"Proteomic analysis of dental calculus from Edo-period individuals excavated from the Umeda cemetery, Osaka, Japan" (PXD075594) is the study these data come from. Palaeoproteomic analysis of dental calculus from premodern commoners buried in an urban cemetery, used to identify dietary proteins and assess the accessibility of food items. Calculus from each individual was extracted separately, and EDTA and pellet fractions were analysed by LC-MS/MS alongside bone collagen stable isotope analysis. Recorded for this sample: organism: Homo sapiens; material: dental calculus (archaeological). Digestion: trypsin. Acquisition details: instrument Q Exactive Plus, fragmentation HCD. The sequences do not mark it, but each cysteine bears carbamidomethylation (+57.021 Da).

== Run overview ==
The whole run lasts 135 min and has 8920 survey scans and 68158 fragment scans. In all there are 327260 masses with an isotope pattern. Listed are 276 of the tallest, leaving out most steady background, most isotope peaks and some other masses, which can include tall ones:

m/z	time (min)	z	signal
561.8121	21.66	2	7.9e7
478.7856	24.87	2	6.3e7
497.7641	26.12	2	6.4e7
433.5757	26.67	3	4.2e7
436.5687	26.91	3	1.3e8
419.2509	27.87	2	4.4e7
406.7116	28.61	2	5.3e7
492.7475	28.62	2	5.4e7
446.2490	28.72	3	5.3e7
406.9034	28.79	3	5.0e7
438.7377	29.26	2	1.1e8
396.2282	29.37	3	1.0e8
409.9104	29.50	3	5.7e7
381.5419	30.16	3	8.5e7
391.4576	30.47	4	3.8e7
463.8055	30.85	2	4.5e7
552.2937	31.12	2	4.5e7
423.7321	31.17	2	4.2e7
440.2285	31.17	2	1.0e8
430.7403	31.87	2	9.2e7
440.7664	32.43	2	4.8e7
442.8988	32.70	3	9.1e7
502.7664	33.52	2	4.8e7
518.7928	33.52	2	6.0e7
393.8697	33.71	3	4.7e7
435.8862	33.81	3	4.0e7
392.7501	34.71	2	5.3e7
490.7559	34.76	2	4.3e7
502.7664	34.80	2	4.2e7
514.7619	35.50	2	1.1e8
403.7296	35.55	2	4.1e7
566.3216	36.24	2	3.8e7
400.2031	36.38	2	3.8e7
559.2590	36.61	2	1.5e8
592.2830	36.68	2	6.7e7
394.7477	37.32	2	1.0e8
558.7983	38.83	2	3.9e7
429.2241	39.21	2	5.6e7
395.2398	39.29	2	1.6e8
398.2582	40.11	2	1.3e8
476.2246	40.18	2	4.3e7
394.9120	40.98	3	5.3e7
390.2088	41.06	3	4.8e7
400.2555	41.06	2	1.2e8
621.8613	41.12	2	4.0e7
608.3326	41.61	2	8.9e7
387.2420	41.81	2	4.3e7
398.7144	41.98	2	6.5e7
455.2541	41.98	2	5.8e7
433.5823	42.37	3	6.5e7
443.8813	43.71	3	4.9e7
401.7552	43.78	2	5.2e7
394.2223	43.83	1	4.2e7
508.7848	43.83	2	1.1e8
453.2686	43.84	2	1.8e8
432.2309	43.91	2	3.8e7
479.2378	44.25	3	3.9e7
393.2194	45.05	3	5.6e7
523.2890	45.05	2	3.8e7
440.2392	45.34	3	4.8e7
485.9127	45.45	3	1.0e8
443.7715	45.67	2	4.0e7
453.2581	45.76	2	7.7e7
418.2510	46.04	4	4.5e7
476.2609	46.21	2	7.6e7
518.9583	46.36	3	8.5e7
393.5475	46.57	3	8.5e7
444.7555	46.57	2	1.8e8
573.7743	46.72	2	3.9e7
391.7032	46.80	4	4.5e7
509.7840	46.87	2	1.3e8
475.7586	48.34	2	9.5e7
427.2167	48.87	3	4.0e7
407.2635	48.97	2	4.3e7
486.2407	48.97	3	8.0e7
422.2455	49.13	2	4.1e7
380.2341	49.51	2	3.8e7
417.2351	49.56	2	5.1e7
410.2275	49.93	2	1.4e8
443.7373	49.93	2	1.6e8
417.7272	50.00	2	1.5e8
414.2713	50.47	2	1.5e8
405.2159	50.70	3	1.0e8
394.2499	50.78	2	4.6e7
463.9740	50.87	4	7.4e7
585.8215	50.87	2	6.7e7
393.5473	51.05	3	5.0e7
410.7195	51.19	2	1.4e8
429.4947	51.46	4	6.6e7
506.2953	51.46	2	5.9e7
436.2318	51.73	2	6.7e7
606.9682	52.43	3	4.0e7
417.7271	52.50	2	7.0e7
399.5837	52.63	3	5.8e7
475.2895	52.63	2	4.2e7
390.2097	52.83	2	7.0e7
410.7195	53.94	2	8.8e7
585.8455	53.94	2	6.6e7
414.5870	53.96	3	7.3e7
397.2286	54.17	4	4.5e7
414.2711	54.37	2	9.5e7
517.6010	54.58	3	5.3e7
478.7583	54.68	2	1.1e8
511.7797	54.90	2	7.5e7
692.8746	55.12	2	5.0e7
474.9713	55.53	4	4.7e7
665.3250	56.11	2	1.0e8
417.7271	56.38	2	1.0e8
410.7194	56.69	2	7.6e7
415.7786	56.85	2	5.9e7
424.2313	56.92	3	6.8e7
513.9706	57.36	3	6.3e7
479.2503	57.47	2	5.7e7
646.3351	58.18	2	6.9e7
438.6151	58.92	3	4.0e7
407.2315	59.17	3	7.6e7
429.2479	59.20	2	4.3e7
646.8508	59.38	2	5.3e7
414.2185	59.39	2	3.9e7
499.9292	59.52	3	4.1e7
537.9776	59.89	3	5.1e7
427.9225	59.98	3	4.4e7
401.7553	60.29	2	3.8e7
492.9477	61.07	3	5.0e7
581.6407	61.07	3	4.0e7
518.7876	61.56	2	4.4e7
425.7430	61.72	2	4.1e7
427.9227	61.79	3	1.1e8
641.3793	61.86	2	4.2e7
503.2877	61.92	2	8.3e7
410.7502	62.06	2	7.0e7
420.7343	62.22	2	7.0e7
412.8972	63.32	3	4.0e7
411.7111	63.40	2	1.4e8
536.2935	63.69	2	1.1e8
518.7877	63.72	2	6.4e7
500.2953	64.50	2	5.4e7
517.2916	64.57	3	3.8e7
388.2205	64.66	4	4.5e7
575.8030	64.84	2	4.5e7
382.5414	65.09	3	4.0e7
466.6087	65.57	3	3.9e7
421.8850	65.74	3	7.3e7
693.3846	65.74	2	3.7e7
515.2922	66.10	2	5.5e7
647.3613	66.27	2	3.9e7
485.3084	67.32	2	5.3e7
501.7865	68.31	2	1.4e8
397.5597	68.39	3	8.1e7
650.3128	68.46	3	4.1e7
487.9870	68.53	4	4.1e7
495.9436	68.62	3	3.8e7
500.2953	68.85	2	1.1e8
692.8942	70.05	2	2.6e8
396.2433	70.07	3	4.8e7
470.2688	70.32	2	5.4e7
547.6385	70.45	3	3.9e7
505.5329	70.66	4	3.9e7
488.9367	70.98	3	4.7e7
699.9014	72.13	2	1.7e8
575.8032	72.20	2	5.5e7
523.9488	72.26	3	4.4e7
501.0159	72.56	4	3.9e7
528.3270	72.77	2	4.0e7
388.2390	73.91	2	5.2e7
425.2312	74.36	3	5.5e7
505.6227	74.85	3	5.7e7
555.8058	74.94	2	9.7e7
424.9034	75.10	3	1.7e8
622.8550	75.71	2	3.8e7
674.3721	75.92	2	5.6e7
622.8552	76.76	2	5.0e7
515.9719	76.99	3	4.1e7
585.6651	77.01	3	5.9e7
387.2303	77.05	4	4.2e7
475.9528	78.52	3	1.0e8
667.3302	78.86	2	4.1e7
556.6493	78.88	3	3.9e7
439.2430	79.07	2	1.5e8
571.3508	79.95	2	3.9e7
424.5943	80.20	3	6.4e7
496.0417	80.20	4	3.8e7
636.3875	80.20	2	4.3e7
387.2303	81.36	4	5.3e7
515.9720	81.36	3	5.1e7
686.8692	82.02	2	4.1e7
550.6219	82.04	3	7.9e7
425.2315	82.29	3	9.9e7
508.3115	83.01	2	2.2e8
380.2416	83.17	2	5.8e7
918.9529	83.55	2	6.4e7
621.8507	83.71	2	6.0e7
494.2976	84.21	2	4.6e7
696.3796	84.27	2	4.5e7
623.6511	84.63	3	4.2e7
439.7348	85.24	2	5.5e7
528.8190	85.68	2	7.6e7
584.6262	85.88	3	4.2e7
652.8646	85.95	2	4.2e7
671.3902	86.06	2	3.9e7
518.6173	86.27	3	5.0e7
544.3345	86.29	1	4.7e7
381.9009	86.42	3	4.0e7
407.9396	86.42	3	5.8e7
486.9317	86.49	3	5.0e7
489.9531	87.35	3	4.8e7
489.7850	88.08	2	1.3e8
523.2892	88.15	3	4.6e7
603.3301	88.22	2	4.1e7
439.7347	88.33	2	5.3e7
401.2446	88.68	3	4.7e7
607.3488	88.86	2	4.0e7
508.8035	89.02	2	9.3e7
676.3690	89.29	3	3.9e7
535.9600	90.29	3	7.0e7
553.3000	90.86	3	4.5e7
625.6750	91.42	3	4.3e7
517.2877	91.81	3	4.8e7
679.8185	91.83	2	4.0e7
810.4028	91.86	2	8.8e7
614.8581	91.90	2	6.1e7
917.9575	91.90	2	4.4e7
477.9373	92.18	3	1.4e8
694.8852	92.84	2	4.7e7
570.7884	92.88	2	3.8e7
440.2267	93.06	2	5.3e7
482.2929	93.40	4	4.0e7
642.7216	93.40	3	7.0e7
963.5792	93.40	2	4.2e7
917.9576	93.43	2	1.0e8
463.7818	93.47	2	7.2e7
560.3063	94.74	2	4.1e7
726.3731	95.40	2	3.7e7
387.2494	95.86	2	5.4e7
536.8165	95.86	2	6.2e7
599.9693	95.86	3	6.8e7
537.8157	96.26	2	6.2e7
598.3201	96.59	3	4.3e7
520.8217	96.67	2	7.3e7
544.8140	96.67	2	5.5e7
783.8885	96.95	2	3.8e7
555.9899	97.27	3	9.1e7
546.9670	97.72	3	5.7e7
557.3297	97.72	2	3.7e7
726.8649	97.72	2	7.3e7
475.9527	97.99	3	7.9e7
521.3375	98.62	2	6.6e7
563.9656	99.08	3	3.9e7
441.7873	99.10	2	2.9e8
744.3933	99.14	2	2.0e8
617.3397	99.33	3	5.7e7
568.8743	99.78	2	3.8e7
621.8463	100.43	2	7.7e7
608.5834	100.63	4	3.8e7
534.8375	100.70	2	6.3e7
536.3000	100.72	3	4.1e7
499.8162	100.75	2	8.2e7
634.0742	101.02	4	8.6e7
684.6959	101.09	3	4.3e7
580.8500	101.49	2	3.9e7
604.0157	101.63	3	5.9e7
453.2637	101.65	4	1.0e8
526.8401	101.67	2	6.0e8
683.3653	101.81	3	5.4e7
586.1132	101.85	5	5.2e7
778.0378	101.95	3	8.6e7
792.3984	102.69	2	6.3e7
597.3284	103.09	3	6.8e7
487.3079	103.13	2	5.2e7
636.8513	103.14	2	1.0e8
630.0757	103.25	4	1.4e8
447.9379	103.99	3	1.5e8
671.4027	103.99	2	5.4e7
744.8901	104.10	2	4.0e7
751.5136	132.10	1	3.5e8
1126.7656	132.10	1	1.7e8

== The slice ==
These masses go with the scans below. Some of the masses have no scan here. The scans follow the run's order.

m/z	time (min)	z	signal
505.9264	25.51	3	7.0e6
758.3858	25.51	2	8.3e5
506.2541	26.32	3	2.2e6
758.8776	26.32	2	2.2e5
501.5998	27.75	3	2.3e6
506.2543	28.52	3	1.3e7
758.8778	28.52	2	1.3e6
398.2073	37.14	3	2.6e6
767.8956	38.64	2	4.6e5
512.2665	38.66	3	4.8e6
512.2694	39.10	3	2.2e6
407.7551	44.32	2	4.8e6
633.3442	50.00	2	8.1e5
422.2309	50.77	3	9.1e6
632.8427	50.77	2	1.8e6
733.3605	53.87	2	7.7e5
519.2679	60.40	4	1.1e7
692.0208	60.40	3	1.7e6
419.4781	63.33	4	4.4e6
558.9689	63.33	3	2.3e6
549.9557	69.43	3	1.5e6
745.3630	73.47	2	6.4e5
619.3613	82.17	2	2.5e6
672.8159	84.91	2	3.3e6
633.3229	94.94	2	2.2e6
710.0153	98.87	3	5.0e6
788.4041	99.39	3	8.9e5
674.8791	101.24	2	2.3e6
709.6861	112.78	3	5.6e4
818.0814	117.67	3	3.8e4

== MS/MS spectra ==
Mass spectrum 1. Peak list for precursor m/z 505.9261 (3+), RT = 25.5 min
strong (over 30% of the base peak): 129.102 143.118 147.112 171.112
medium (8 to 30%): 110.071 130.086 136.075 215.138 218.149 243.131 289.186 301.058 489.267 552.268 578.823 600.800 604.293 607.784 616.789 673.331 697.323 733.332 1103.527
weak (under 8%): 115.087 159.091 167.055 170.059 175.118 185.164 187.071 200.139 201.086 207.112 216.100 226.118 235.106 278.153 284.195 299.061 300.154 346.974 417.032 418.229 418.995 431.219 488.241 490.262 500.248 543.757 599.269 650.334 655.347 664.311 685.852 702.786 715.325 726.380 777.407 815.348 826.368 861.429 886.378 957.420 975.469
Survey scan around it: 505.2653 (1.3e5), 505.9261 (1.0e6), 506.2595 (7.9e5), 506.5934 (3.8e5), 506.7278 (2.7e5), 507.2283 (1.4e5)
Peaks accounted for: 129.10 (y1-H2O); 130.09 (y1-NH3); 143.12 (a2); 147.11 (y1); 171.11 (b2); 187.07 (int(EG)); 200.14 (y2-H2O); 201.09 (int(AE)); 218.15 (y2); 284.20 (b3); 289.19 (y3); 300.15 (int(LEG)); 418.23 (y4); 431.22 (y8 2+); 488.24 (y9 2+); 489.27 (y5); 500.25 (p-NH3 3+); 543.76 (y11-NH3 2+); 552.27 (y11 2+); 604.29 (y6); 607.78 (y12-H2O 2+); 616.79 (y12 2+); 655.35 (b7); 673.33 (y13 2+); 715.33 (y7-H2O); 733.33 (y7); 861.43 (y8); 975.47 (y9); 1103.53 (y11)
Match: AVLEGANKEDAEAAK
Match probability: 0.99

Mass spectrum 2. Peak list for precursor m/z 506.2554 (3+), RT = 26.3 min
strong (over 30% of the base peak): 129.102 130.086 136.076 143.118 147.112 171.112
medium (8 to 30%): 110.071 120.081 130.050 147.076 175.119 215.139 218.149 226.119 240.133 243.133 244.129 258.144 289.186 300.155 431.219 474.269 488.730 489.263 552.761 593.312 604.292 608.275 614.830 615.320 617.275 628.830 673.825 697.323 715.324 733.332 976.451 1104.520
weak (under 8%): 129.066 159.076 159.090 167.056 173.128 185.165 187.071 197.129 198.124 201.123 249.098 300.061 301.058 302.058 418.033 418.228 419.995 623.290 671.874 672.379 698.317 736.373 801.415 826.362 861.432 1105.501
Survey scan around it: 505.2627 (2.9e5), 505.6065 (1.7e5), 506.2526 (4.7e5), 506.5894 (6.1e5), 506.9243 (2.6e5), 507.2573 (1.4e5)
Against scan 1, the neutral mass is about 0.99 Da heavier. The peaks in common include scan 1's y2, y3, y4, y5, y6, y7, y8 and y8 2+. Moved by the same mass, divided by the ion's charge: scan 1's y9 to 976.45, y9 2+ to 488.73, y11 to 1104.52, y11 2+ to 552.76, y12 2+ to 617.28.
Peaks accounted for: 129.07 (int(GA)); 129.10 (y1-H2O); 130.09 (y1-NH3); 143.12 (a2); 147.11 (y1); 159.08 (int(EG-CO)); 171.11 (b2); 187.07 (int(EG)); 201.12 (y2-NH3); 215.14 (int(LE-CO)); 218.15 (y2); 240.13 (int(KE-H2O)); 243.13 (int(LE)); 244.13 (int(N[Deamidated]K)); 258.14 (int(KE)); 289.19 (y3); 300.16 (int(LEG)); 418.23 (y4); 431.22 (y8 2+); 488.73 (y9 2+); 489.26 (y5); 552.76 (y11 2+); 604.29 (y6); 608.28 (y12-H2O 2+); 617.28 (y12 2+); 673.83 (y13 2+); 715.32 (y7-H2O); 733.33 (y7); 861.43 (y8); 976.45 (y9); 1104.52 (y11)
Match: AVLEGAN[Deamidated]KEDAEAAK
Match probability: 0.99

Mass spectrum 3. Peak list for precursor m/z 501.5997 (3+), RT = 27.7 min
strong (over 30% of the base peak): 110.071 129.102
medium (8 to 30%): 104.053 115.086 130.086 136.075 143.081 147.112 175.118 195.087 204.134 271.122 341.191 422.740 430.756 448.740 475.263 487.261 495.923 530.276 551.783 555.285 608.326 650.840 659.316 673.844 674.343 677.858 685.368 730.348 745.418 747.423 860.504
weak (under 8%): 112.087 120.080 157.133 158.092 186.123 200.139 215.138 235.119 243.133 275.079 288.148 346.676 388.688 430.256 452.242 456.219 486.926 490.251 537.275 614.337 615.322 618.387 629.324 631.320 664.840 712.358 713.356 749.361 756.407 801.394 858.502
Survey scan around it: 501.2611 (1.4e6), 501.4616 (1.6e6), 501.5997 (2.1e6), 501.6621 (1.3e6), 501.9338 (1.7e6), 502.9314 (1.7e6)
Peaks accounted for: 104.05 (Imm-M); 112.09 (Imm-R-NH3); 158.09 (y1-NH3); 175.12 (y1); 271.12 (b2-NH3); 288.15 (b2); 422.74 (y8 2+); 475.26 (y4); 487.26 (y9 2+); 495.92 (p-NH3 3+); 530.28 (b4); 551.78 (y10 2+); 608.33 (y11 2+); 614.34 (y5-NH3); 629.32 (b11 2+); 631.32 (a5); 659.32 (b5); 664.84 (b12 2+); 677.86 (y12-NH3 2+); 685.37 (y6-NH3); 730.35 (b6); 756.41 (y7-NH3); 801.39 (b7)
Match: MRIEEAAARTQAR
Match probability: 0.99

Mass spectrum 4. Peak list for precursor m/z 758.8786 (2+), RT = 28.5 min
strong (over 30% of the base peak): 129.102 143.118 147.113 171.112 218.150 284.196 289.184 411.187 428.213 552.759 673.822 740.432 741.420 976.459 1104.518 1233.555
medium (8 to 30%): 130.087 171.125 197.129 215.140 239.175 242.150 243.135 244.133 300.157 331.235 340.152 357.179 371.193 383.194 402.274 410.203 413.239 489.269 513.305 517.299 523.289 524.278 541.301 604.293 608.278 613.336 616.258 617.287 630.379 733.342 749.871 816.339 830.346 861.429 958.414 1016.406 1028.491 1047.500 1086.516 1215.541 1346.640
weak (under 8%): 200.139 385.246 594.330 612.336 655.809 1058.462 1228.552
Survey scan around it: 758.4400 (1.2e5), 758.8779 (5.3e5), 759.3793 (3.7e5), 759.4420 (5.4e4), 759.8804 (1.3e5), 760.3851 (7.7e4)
Same neutral mass as scan 2, in a different charge state, but 2 min later. The peaks in common include scan 2's y6, y7, y8, y9, y11, y11 2+, y12 2+ and y13 2+.
Peaks accounted for: 129.10 (y1-H2O); 130.09 (y1-NH3); 143.12 (a2); 147.11 (y1); 171.11 (b2); 200.14 (y2-H2O); 215.14 (int(LE-CO)); 218.15 (y2); 243.14 (int(LE)); 284.20 (b3); 289.18 (y3); 300.16 (int(LEG)); 371.19 (int(LEGA)); 385.25 (a4); 413.24 (b4); 489.27 (y5); 513.31 (a6); 523.29 (b6-H2O); 541.30 (b6); 552.76 (y11 2+); 604.29 (y6); 608.28 (y12-H2O 2+); 617.29 (y12 2+); 673.82 (y13 2+); 733.34 (y7); 749.87 (p-H2O 2+); 861.43 (y8); 976.46 (y9); 1028.49 (b10); 1047.50 (y10); 1086.52 (y11-H2O); 1104.52 (y11); 1215.54 (y12-H2O); 1228.55 (b12); 1233.56 (y12); 1346.64 (y13)
Match: AVLEGAN[Deamidated]KEDAEAAK
Match probability: 0.99

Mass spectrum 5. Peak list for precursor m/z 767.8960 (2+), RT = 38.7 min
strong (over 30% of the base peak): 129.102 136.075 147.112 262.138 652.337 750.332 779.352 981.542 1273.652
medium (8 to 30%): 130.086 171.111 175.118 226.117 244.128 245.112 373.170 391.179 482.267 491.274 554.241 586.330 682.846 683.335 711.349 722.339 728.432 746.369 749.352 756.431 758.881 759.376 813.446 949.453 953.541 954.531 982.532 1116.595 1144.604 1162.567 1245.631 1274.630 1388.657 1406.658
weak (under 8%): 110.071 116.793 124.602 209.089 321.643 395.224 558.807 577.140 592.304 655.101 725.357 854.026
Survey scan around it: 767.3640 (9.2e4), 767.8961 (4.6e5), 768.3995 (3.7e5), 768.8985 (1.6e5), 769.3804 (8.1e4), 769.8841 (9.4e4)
Peaks accounted for: 129.10 (y1-H2O); 130.09 (y1-NH3); 136.08 (Imm-Y); 147.11 (y1); 171.11 (b2); 226.12 (int(GPA)); 244.13 (y2-H2O); 245.11 (y2-NH3); 262.14 (y2); 373.17 (y3-H2O); 391.18 (y3); 482.27 (b11-H2O 2+); 491.27 (b11 2+); 554.24 (y4); 586.33 (b6); 682.85 (y13 2+); 711.35 (y14 2+); 728.43 (a8); 756.43 (b8); 758.88 (p-H2O 2+); 759.38 (p-NH3 2+); 779.35 (y7); 813.45 (b9); 949.45 (y9); 953.54 (a11); 981.54 (b11); 1144.60 (b12); 1162.57 (y11); 1273.65 (b13); 1388.66 (b14)
Match: IGTTGRGIGPAYEDK
Match probability: 0.99

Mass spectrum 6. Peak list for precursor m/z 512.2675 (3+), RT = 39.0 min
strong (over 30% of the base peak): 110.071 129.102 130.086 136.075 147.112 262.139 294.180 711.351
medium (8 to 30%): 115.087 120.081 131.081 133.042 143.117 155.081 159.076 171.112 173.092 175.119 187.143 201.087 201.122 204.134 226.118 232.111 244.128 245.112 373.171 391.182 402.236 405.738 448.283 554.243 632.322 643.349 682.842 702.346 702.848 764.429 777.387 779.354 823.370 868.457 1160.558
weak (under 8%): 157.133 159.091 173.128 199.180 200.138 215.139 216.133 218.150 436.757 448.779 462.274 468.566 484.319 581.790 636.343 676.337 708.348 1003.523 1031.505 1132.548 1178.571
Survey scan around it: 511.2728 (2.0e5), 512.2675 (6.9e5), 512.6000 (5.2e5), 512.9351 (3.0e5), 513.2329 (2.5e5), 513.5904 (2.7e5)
Same neutral mass as scan 5, in a different charge state and at about the same time. Shared peaks include that scan's b2, y1, y2, y3, y4, y7, y13 2+ and y14 2+.
Peaks accounted for: 129.10 (y1-H2O); 130.09 (y1-NH3); 131.08 (int(GT-CO)); 136.08 (Imm-Y); 143.12 (a2); 147.11 (y1); 155.08 (int(GP)); 159.08 (int(GT)); 171.11 (b2); 226.12 (int(GPA)); 244.13 (y2-H2O); 245.11 (y2-NH3); 262.14 (y2); 373.17 (y3-H2O); 391.18 (y3); 554.24 (y4); 581.79 (y11 2+); 632.32 (y12 2+); 643.35 (b7); 682.84 (y13 2+); 702.35 (y14-H2O 2+); 702.85 (y14-H2O 2+ iso1); 711.35 (y14 2+); 779.35 (y7)
Match: IGTTGRGIGPAYEDK
Match probability: 0.99

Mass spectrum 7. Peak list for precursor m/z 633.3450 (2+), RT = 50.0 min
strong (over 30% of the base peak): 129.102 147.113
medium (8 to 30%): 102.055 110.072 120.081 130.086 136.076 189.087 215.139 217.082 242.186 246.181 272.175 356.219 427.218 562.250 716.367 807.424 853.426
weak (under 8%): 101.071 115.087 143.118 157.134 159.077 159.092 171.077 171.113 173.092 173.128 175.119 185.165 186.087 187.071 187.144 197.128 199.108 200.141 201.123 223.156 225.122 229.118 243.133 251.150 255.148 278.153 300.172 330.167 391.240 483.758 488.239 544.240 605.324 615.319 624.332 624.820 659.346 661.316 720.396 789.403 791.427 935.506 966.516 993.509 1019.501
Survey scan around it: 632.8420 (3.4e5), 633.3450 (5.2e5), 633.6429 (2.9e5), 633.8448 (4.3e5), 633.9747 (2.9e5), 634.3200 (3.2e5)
Peaks accounted for: 102.06 (Imm-E); 120.08 (Imm-F); 129.10 (y1-H2O); 130.09 (y1-NH3); 147.11 (y1); 189.09 (a2); 217.08 (b2); 246.18 (y2); 330.17 (b3); 562.25 (int(PTFTD)); 624.33 (p-NH3 2+); 661.32 (int(PTFTDV)); 807.42 (y7); 1019.50 (b9)
Match: SELKPTFTDVK with an M+1 precursor
Match probability: 0.85
Also possible: something unlisted, 0.15

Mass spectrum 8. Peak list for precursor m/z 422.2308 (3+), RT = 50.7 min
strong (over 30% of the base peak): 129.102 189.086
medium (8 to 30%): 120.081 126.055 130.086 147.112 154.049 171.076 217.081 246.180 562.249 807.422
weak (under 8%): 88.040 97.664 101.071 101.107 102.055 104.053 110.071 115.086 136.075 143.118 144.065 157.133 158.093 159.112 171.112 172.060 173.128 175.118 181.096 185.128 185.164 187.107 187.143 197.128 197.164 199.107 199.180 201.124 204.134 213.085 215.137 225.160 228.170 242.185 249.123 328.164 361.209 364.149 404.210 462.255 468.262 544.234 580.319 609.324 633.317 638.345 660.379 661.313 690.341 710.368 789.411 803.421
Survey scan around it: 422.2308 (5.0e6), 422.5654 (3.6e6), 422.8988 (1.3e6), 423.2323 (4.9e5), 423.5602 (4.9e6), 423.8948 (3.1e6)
Peaks accounted for: 88.04 (Imm-D); 101.11 (Imm-K); 102.06 (Imm-E); 120.08 (Imm-F); 129.10 (y1-H2O); 130.09 (y1-NH3); 147.11 (y1); 171.11 (int(PT-CO)); 181.10 (int(PT-H2O)); 189.09 (a2); 199.11 (int(PT)); 217.08 (b2); 228.17 (y2-H2O); 242.19 (int(LK)); 246.18 (y2); 249.12 (int(TF)); 361.21 (y3); 364.15 (int(FTD)); 404.21 (y7 2+); 462.26 (y4); 468.26 (y8 2+); 562.25 (int(PTFTD)); 580.32 (y10-H2O 2+); 609.32 (y5); 638.35 (b6-H2O); 661.31 (int(PTFTDV)); 710.37 (y6); 789.41 (y7-H2O); 803.42 (b7); 807.42 (y7)
Match: SELKPTFTDVK
Match probability: 0.99

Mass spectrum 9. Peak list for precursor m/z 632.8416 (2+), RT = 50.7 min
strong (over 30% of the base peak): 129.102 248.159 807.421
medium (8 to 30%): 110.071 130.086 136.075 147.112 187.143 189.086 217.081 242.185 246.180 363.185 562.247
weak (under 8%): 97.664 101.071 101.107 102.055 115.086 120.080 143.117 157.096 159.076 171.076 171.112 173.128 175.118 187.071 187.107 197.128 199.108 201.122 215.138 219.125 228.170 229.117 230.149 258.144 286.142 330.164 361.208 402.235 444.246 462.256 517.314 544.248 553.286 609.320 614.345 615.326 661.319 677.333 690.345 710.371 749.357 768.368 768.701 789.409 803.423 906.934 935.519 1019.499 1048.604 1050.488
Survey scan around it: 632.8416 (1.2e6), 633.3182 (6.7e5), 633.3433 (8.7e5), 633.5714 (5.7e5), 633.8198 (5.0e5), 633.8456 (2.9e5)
Same neutral mass as scan 8, in a different charge state and at about the same time. Shared peaks include that scan's b7, y1, y2, y3, y4, y5, y6 and y7.
Peaks accounted for: 101.11 (Imm-K); 102.06 (Imm-E); 120.08 (Imm-F); 129.10 (y1-H2O); 130.09 (y1-NH3); 147.11 (y1); 189.09 (a2); 217.08 (b2); 228.17 (y2-H2O); 246.18 (y2); 330.16 (b3); 361.21 (y3); 444.25 (y4-H2O); 462.26 (y4); 562.25 (int(PTFTD)); 609.32 (y5); 661.32 (int(PTFTDV)); 710.37 (y6); 789.41 (y7-H2O); 803.42 (b7); 807.42 (y7); 935.52 (y8); 1019.50 (b9); 1048.60 (y9)
Match: SELKPTFTDVK
Match probability: 0.99

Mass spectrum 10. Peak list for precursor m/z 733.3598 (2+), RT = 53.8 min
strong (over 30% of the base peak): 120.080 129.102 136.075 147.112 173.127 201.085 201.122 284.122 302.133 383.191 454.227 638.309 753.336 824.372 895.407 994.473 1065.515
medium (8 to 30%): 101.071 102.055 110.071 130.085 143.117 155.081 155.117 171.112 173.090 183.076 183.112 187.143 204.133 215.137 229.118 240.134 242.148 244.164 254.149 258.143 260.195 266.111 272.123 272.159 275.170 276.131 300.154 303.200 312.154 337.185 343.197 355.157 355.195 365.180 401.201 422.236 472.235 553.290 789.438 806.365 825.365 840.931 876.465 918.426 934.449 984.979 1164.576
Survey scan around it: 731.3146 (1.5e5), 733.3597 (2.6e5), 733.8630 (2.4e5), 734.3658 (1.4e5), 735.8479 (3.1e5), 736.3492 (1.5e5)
Peaks accounted for: 101.07 (Imm-Q); 102.06 (a1); 120.08 (Imm-F); 129.10 (y1-H2O); 130.09 (y1-NH3); 143.12 (int(VA-CO)); 147.11 (y1); 171.11 (int(VA)); 173.09 (a2); 173.13 (int(TV-CO)); 183.08 (b2-H2O); 183.11 (int(TV-H2O)); 201.09 (b2); 201.12 (int(TV)); 242.15 (int(AVA)); 254.15 (int(ATV-H2O)); 258.14 (y2-NH3); 272.16 (int(ATV)); 275.17 (y2); 276.13 (int(FQ)); 284.12 (b3-H2O); 302.13 (b3); 343.20 (int(ATVA)); 383.19 (b4-H2O); 401.20 (b4); 422.24 (y3); 454.23 (b5-H2O); 472.24 (b5); 553.29 (b6-H2O); 638.31 (y5); 753.34 (y6); 806.37 (y7-H2O); 824.37 (y7); 895.41 (y8); 994.47 (y9); 1065.52 (y10); 1164.58 (y11)
Match: EATVAVAADSEFQK
Match probability: 0.99

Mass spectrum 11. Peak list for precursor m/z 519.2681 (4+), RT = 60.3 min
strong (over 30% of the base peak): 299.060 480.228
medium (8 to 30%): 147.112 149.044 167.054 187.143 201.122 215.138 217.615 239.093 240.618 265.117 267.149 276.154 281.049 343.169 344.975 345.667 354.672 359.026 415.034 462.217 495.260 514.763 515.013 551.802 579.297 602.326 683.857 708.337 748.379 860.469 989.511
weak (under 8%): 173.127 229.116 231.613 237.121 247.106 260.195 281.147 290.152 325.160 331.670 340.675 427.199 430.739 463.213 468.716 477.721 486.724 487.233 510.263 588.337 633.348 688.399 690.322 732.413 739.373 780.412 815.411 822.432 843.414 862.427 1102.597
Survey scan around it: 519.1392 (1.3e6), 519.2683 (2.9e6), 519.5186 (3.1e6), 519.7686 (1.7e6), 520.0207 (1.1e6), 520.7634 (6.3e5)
Peaks accounted for: 147.11 (y1); 187.14 (int(TL-CO)); 201.12 (int(VE-CO)); 215.14 (int(TL)); 229.12 (int(VE)); 231.61 (b4-H2O 2+); 237.12 (int(YT-CO)); 240.62 (b4 2+); 247.11 (int(YT-H2O)); 260.20 (y2); 265.12 (int(YT)); 281.15 (b5-H2O 2+); 290.15 (b5 2+); 325.16 (b3-H2O); 343.17 (b3); 345.67 (b6-H2O 2+); 354.67 (b6 2+); 427.20 (b7-H2O 2+); 430.74 (y7 2+); 462.22 (b4-H2O); 477.72 (b8-H2O 2+); 480.23 (b4); 486.72 (b8 2+); 495.26 (y8 2+); 514.76 (p-H2O 4+); 515.01 (p-NH3 4+); 551.80 (y9 2+); 579.30 (b5); 602.33 (y10 2+); 633.35 (y5); 683.86 (y11 2+); 690.32 (b6-H2O); 708.34 (b6); 732.41 (y6); 739.37 (y12-H2O 2+); 748.38 (y12 2+); 860.47 (y7); 989.51 (y8); 1102.60 (y9)
Match: EGRHVEYTLEQVRGCLK
Match probability: 0.99

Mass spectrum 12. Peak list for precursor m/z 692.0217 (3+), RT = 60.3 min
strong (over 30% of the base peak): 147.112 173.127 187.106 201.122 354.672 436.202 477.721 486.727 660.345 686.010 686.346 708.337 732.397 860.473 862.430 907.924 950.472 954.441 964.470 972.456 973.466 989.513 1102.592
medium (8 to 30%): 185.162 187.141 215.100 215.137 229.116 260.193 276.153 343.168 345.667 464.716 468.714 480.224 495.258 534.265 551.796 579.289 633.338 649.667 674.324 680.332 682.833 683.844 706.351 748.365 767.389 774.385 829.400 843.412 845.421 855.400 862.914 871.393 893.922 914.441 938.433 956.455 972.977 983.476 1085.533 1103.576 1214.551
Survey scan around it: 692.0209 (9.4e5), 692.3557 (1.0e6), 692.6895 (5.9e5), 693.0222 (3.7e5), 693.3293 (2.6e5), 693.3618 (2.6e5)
The same neutral mass as scan 11, in a different charge state and at about the same time. Recurring here: scan 11's y6, y7, y8, y8 2+, y9, y9 2+, y11 2+ and y12 2+.
Peaks accounted for: 147.11 (y1); 187.14 (int(TL-CO)); 201.12 (int(VE-CO)); 215.14 (int(TL)); 229.12 (int(VE)); 260.19 (y2); 343.17 (b3); 345.67 (b6-H2O 2+); 354.67 (b6 2+); 436.20 (b7 2+); 477.72 (b8-H2O 2+); 480.22 (b4); 486.73 (b8 2+); 495.26 (y8 2+); 534.27 (b9-H2O 2+); 551.80 (y9 2+); 579.29 (b5); 633.34 (y5); 683.84 (y11 2+); 686.01 (p-H2O 3+); 686.35 (p-NH3 3+); 708.34 (b6); 732.40 (y6); 748.37 (y12 2+); 860.47 (y7); 871.39 (b7); 907.92 (b15 2+); 954.44 (b8-H2O); 964.47 (b16 2+); 972.46 (b8); 973.47 (b8 iso1); 989.51 (y8); 1085.53 (b9); 1102.59 (y9); 1214.55 (b10)
Match: EGRHVEYTLEQVRGCLK
Match probability: 0.98

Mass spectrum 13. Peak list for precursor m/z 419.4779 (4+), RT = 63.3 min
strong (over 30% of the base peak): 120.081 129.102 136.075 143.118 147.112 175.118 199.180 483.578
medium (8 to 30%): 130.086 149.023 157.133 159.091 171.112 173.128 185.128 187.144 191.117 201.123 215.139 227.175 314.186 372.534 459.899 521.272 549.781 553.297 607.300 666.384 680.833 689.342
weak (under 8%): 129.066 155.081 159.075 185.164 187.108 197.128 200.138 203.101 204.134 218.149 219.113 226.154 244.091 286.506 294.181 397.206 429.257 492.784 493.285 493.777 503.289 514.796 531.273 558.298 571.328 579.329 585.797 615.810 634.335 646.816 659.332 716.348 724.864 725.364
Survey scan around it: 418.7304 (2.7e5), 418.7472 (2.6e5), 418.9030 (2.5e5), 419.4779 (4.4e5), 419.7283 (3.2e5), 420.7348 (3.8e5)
Peaks accounted for: 120.08 (Imm-F); 143.12 (int(GL-CO)); 157.13 (int(IA-CO)); 171.11 (int(GL)); 175.12 (y1); 185.13 (int(IA)); 191.12 (int(AF-CO)); 199.18 (a2); 219.11 (int(AF)); 227.18 (b2); 286.51 (y7 3+); 372.53 (y9 3+); 429.26 (y7 2+); 459.90 (y11 3+); 483.58 (y12 3+); 493.78 (y8 2+); 521.27 (y13 3+); 549.78 (y9-NH3 2+); 558.30 (y9 2+); 607.30 (y10-NH3 2+); 615.81 (y10 2+); 680.83 (y11-NH3 2+); 689.34 (b6); 716.35 (y12-NH3 2+); 724.86 (y12 2+); 725.36 (y12 2+ iso1)
Match: IIAFDEEARRGLER
Match probability: 0.99

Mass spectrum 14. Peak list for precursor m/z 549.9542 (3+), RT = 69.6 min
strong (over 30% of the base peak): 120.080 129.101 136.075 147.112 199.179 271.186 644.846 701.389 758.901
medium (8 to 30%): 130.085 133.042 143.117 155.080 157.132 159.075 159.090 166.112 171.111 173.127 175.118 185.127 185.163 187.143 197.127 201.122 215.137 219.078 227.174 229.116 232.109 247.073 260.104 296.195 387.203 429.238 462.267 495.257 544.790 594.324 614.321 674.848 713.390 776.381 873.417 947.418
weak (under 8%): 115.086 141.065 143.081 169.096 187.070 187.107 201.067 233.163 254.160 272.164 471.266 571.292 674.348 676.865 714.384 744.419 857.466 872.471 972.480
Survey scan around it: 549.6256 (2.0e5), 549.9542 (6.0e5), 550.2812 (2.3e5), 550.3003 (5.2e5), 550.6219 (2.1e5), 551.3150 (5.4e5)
Peaks accounted for: 175.12 (y1); 219.08 (a2); 247.07 (b2); 462.27 (y4); 495.26 (y9 2+); 544.79 (y10 2+); 594.32 (y11 2+); 644.85 (y12 2+); 701.39 (y13 2+); 758.90 (y14 2+); 776.38 (y7); 972.48 (y9-NH3)
Match: MDITVVGRNAEISSR
Match probability: 0.99

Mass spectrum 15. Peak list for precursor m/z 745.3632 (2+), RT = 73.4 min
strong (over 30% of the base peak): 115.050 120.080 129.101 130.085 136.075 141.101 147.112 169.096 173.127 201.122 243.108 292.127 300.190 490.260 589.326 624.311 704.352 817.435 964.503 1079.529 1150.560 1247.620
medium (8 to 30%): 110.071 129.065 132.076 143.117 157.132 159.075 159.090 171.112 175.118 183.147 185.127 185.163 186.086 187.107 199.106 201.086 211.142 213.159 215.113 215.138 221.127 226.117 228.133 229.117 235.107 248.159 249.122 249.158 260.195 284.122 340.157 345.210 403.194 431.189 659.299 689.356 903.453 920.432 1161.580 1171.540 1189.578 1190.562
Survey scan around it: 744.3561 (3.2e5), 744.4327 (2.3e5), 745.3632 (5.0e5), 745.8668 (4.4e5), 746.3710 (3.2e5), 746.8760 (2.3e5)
Peaks accounted for: 115.05 (b2); 120.08 (Imm-F); 129.07 (int(GA)); 129.10 (y1-H2O); 130.09 (y1-NH3); 141.10 (int(PA-CO)); 147.11 (y1); 169.10 (int(PA)); 186.09 (int(GQ)); 201.12 (int(LD-CO)); 215.11 (a3); 226.12 (int(QP)); 229.12 (int(LD)); 243.11 (b3); 248.16 (y2); 284.12 (int(PAN[Deamidated])); 340.16 (b4); 431.19 (int(PAN[Deamidated]F)); 490.26 (y6); 589.33 (y7); 624.31 (y13 2+); 659.30 (int(PAN[Deamidated]FLD)); 704.35 (y8); 817.44 (y9); 964.50 (y10); 1079.53 (y11); 1150.56 (y12); 1171.54 (b13); 1247.62 (y13)
Match: GGQPAN[Deamidated]FLDVGGGATK
Match probability: 0.90

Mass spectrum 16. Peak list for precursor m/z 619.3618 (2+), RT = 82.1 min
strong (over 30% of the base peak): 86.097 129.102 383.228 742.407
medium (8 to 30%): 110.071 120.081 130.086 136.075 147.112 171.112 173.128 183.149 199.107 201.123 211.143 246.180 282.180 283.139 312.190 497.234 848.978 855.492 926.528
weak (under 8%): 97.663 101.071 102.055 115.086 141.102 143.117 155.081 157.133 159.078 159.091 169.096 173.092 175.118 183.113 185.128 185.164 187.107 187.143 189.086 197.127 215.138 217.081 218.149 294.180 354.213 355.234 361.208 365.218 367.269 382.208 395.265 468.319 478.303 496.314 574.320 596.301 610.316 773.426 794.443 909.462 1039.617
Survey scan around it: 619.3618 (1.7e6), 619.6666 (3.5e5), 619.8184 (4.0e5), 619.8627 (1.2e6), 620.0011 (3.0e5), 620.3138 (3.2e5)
Peaks accounted for: 86.10 (Imm-L/I); 129.10 (y1-H2O); 130.09 (y1-NH3); 141.10 (int(PA-CO)); 147.11 (y1); 157.13 (int(IA-CO)); 169.10 (int(PA)); 171.11 (a2); 183.15 (int(PI-CO)); 185.13 (int(IA)); 199.11 (b2); 211.14 (int(PI)); 246.18 (y2); 282.18 (int(PIA)); 283.14 (int(PAN)); 294.18 (b3-H2O); 312.19 (b3); 355.23 (a4); 361.21 (y3); 365.22 (b4-H2O); 382.21 (int(PANV)); 383.23 (b4); 395.27 (int(PIAI)); 468.32 (a5); 478.30 (b5-H2O); 496.31 (b5); 497.23 (int(PANVD)); 574.32 (y5); 596.30 (int(PANVDV)); 742.41 (y7); 855.49 (y8); 926.53 (y9); 1039.62 (y10)
Match: TPIAIPANVDVK
Match probability: 0.99

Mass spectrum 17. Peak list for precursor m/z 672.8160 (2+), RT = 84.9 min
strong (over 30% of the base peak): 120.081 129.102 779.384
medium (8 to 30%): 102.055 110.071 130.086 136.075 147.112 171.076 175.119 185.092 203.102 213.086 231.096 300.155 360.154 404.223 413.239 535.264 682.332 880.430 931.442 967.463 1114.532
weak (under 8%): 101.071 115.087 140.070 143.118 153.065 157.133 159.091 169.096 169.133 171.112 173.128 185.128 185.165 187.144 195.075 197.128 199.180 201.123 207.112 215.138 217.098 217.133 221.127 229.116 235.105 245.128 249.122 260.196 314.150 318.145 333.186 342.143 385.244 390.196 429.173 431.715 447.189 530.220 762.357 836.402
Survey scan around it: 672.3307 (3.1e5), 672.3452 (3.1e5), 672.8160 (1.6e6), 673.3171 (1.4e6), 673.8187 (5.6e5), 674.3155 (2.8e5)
Peaks accounted for: 102.06 (a1); 120.08 (Imm-F); 175.12 (y1); 203.10 (a2); 207.11 (int(FS-CO)); 213.09 (b2-H2O); 217.10 (int(FS-H2O)); 217.13 (int(PF-CO)); 221.13 (int(TF-CO)); 231.10 (b2); 235.11 (int(FS)); 245.13 (int(PF)); 249.12 (int(TF)); 333.19 (y3); 360.15 (b3-H2O); 390.20 (y7 2+); 404.22 (y4); 431.72 (y8-H2O 2+); 447.19 (b4-H2O); 535.26 (y5); 682.33 (y6); 762.36 (y7-NH3); 779.38 (y7); 880.43 (y8); 967.46 (y9); 1114.53 (y10)
Match: ETFSTPFMAASR
Match probability: 0.99

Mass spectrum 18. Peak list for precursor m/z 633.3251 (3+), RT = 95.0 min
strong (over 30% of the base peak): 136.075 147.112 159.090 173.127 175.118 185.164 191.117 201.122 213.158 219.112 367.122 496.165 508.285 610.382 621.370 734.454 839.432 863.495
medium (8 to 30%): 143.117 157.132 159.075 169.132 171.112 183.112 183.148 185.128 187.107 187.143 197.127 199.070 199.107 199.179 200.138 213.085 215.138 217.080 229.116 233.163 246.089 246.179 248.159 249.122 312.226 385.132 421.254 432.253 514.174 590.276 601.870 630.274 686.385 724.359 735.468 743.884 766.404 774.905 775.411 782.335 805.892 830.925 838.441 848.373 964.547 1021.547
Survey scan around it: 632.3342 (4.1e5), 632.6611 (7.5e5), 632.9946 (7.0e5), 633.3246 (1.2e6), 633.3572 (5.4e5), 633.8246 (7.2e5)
Peaks accounted for: 147.11 (y1); 159.09 (Imm-W); 191.12 (a2); 219.11 (b2); 246.18 (y2); 432.25 (y3); 774.91 (y13 2+); 775.41 (y13 2+ iso1); 838.44 (y7); 839.43 (y14 2+)
Match: AFESQREPLGTFTWVK with an M+2 precursor
Match probability: 0.75
Also possible: something unlisted, 0.25

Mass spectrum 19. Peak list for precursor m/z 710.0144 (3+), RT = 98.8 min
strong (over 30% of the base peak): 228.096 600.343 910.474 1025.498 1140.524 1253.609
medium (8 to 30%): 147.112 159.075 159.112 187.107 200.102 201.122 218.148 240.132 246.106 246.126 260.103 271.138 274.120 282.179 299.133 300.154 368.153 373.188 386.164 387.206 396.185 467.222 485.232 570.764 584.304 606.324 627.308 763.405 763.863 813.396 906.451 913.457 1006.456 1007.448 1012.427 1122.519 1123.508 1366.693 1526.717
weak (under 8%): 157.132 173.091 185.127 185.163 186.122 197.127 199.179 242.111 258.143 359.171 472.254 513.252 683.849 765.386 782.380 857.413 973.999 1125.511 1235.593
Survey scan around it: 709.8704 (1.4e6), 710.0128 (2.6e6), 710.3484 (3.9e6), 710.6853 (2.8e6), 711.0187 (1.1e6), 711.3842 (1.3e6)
Peaks accounted for: 147.11 (y1); 159.08 (int(GT)); 159.11 (int(SV-CO)); 173.09 (int(TA)); 187.11 (int(SV)); 201.12 (y2-NH3); 218.15 (y2); 228.10 (b3-H2O); 240.13 (int(ASV-H2O)); 246.11 (b3); 246.13 (int(CL-CO)); 258.14 (int(ASV)); 260.10 (int(VC)); 274.12 (int(CL)); 299.13 (b4-H2O); 359.17 (int(VVC)); 373.19 (int(VCL)); 386.16 (b5-H2O); 387.21 (int(CLL)); 472.25 (int(VVCL)); 485.23 (b6-H2O); 513.25 (y8 2+); 570.76 (y9 2+); 584.30 (b7-H2O); 600.34 (y5); 627.31 (y10 2+); 683.85 (y11 2+); 763.41 (y6); 763.86 (y12 2+); 813.40 (y13 2+); 857.41 (b9-H2O); 906.45 (y15 2+); 910.47 (y7); 1025.50 (y8); 1122.52 (y9-H2O); 1123.51 (y9-NH3); 1140.52 (y9); 1235.59 (y10-H2O); 1253.61 (y10); 1366.69 (y11); 1526.72 (y12)
Match: SGTASVVCLLN[Deamidated]N[Deamidated]FYPREAK
Match probability: 0.99

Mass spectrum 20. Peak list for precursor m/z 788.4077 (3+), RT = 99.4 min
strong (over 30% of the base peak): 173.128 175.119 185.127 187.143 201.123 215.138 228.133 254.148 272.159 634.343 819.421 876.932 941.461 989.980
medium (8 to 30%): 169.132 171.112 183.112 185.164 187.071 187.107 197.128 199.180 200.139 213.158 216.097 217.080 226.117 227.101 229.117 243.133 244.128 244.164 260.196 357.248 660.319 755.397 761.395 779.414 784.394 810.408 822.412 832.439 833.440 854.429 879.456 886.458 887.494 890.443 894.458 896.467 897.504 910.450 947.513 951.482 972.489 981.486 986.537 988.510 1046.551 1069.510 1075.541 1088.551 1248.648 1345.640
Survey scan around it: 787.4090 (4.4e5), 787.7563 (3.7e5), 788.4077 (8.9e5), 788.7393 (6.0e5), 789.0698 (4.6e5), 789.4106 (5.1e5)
Peaks accounted for: 175.12 (y1); 187.14 (a2); 197.13 (b2-H2O); 215.14 (b2); 244.16 (a3); 254.15 (b3-H2O); 272.16 (b3); 634.34 (y5); 755.40 (y14 2+); 810.41 (y15-H2O 2+); 819.42 (y15 2+); 854.43 (b8); 876.93 (y16 2+); 941.46 (y17 2+); 989.98 (y18 2+)
Match: ITGLPEN[Deamidated]QVFGSGTVLDTARMR
Match probability: 0.85
Also possible: something unlisted, 0.15

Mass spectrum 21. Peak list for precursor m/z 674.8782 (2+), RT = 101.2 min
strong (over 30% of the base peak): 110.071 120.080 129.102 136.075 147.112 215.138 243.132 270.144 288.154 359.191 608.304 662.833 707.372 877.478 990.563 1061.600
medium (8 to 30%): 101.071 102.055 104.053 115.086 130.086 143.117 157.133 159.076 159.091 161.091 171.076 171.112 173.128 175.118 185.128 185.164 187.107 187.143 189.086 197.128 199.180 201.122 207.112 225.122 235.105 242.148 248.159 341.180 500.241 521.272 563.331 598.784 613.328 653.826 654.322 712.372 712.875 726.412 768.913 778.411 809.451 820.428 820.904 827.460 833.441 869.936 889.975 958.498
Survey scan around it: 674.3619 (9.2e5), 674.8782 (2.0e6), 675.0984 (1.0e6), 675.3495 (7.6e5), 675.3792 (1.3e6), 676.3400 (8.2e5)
Peaks accounted for: 129.10 (y1-H2O); 130.09 (y1-NH3); 147.11 (y1); 161.09 (a2); 171.08 (b2-H2O); 189.09 (b2); 242.15 (int(ALG)); 248.16 (y2); 270.14 (b3-H2O); 288.15 (b3); 341.18 (b4-H2O); 359.19 (b4); 521.27 (y4); 608.30 (y5); 707.37 (y6); 877.48 (y8); 990.56 (y9); 1061.60 (y10)
Match: STVALGLVSCLTK
Match probability: 0.99

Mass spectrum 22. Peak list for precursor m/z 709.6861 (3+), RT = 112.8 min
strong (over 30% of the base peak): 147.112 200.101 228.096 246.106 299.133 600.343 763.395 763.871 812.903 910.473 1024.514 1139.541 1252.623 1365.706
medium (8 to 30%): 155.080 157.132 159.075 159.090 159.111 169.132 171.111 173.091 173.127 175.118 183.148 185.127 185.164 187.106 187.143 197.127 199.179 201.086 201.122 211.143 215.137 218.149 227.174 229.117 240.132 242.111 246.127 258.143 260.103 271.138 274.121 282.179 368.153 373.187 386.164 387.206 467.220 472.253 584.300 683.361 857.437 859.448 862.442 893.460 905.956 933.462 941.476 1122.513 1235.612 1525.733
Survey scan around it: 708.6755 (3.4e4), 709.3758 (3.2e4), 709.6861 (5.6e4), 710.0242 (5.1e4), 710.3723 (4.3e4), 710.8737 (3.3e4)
Relative to scan 19, the neutral mass is about 0.98 Da lighter. The peaks in common include scan 19's b3, y1, y2, y5 and y7. Shifted by that mass, divided by the ion's charge: that scan's y8 to 1024.51, y9 to 1139.54, y10 to 1252.62, y11 to 1365.71, y11 2+ to 683.36.
Peaks accounted for: 147.11 (y1); 155.08 (int(TA-H2O)); 159.08 (int(GT)); 159.11 (int(SV-CO)); 173.09 (int(TA)); 187.11 (int(SV)); 199.18 (int(LL-CO)); 201.09 (int(EA)); 201.12 (y2-NH3); 218.15 (y2); 227.17 (int(LL)); 228.10 (b3-H2O); 229.12 (int(LN[Deamidated])); 240.13 (int(ASV-H2O)); 246.11 (b3); 246.13 (int(CL-CO)); 258.14 (int(ASV)); 260.10 (int(VC)); 274.12 (int(CL)); 299.13 (b4-H2O); 373.19 (int(VCL)); 386.16 (b5-H2O); 387.21 (int(CLL)); 472.25 (int(VVCL)); 584.30 (b7-H2O); 600.34 (y5); 683.36 (y11 2+); 812.90 (y13 2+); 862.44 (y14 2+); 905.96 (y15 2+); 910.47 (y7); 941.48 (y16 2+); 1024.51 (y8); 1122.51 (y9-NH3); 1139.54 (y9); 1252.62 (y10); 1365.71 (y11); 1525.73 (y12)
Match: SGTASVVCLLN[Deamidated]NFYPREAK
Match probability: 0.95
Also possible: SGTASVVCLLNN[Deamidated]FYPREAK, 0.05
These differ only in where the modification sits.

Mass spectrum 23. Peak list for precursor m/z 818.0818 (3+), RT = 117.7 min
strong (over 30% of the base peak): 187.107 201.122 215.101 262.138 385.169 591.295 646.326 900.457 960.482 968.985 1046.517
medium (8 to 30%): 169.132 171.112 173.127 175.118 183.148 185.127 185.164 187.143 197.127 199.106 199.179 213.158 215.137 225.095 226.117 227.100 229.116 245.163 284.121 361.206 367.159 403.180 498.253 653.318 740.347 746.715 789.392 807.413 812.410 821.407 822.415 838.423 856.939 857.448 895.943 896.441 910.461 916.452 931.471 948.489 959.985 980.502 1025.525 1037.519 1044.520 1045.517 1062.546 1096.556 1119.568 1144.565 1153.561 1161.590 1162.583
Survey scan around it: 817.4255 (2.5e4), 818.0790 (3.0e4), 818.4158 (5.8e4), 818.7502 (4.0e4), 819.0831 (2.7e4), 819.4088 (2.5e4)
Peaks accounted for: 171.11 (int(VA)); 187.11 (a2); 187.14 (int(TI-CO)); 197.13 (int(TI-H2O)); 201.12 (int(LD-CO)); 215.10 (b2); 215.14 (int(TI)); 225.10 (int(HS)); 229.12 (int(LD)); 262.14 (y2); 284.12 (b3-H2O); 361.21 (y3); 385.17 (b4-H2O); 403.18 (b4); 498.25 (b5-H2O); 591.30 (y5); 646.33 (b12 2+); 653.32 (b6); 740.35 (b7); 746.72 (y20 3+); 807.41 (y14 2+); 812.41 (p-NH3 3+); 821.41 (b8-H2O); 822.42 (b8-H2O iso1); 856.94 (y15 2+); 900.46 (y16 2+); 910.46 (b9); 931.47 (b17 2+); 959.99 (y17-H2O 2+); 960.48 (y17-NH3 2+); 968.99 (y17 2+); 1025.53 (y18 2+); 1037.52 (b19-H2O 2+); 1044.52 (y9-H2O); 1045.52 (y9-NH3); 1046.52 (b19 2+); 1062.55 (y9); 1119.57 (y20 2+); 1144.57 (b11); 1153.56 (b21 2+); 1161.59 (y10); 1162.58 (y10 iso1)
Match: DVSTIHSVASFFVSRLDTEVDK
Match probability: 0.99

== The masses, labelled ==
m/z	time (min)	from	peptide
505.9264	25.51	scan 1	AVLEGANKEDAEAAK
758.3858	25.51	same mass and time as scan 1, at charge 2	AVLEGANKEDAEAAK
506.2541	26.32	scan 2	AVLEGAN[Deamidated]KEDAEAAK
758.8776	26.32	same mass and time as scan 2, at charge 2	AVLEGAN[Deamidated]KEDAEAAK
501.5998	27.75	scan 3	MRIEEAAARTQAR
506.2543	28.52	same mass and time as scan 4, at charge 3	AVLEGAN[Deamidated]KEDAEAAK
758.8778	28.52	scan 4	AVLEGAN[Deamidated]KEDAEAAK
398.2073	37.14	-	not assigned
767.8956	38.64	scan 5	IGTTGRGIGPAYEDK
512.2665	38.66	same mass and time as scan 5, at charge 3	IGTTGRGIGPAYEDK
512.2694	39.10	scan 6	IGTTGRGIGPAYEDK
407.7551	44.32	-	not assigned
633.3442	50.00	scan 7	SELKPTFTDVK with an M+1 precursor
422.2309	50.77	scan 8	SELKPTFTDVK
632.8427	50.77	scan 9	SELKPTFTDVK
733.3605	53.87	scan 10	EATVAVAADSEFQK
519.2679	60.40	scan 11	EGRHVEYTLEQVRGCLK
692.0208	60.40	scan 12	EGRHVEYTLEQVRGCLK
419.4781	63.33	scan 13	IIAFDEEARRGLER
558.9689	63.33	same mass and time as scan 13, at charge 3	IIAFDEEARRGLER
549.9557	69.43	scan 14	MDITVVGRNAEISSR
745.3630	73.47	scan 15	GGQPAN[Deamidated]FLDVGGGATK
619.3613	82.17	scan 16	TPIAIPANVDVK
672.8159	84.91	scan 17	ETFSTPFMAASR
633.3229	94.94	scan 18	AFESQREPLGTFTWVK with an M+2 precursor (uncertain)
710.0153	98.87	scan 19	SGTASVVCLLN[Deamidated]N[Deamidated]FYPREAK
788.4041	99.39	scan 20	ITGLPEN[Deamidated]QVFGSGTVLDTARMR
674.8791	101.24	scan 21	STVALGLVSCLTK
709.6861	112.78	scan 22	SGTASVVCLLN[Deamidated]NFYPREAK (site uncertain)
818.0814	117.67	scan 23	DVSTIHSVASFFVSRLDTEVDK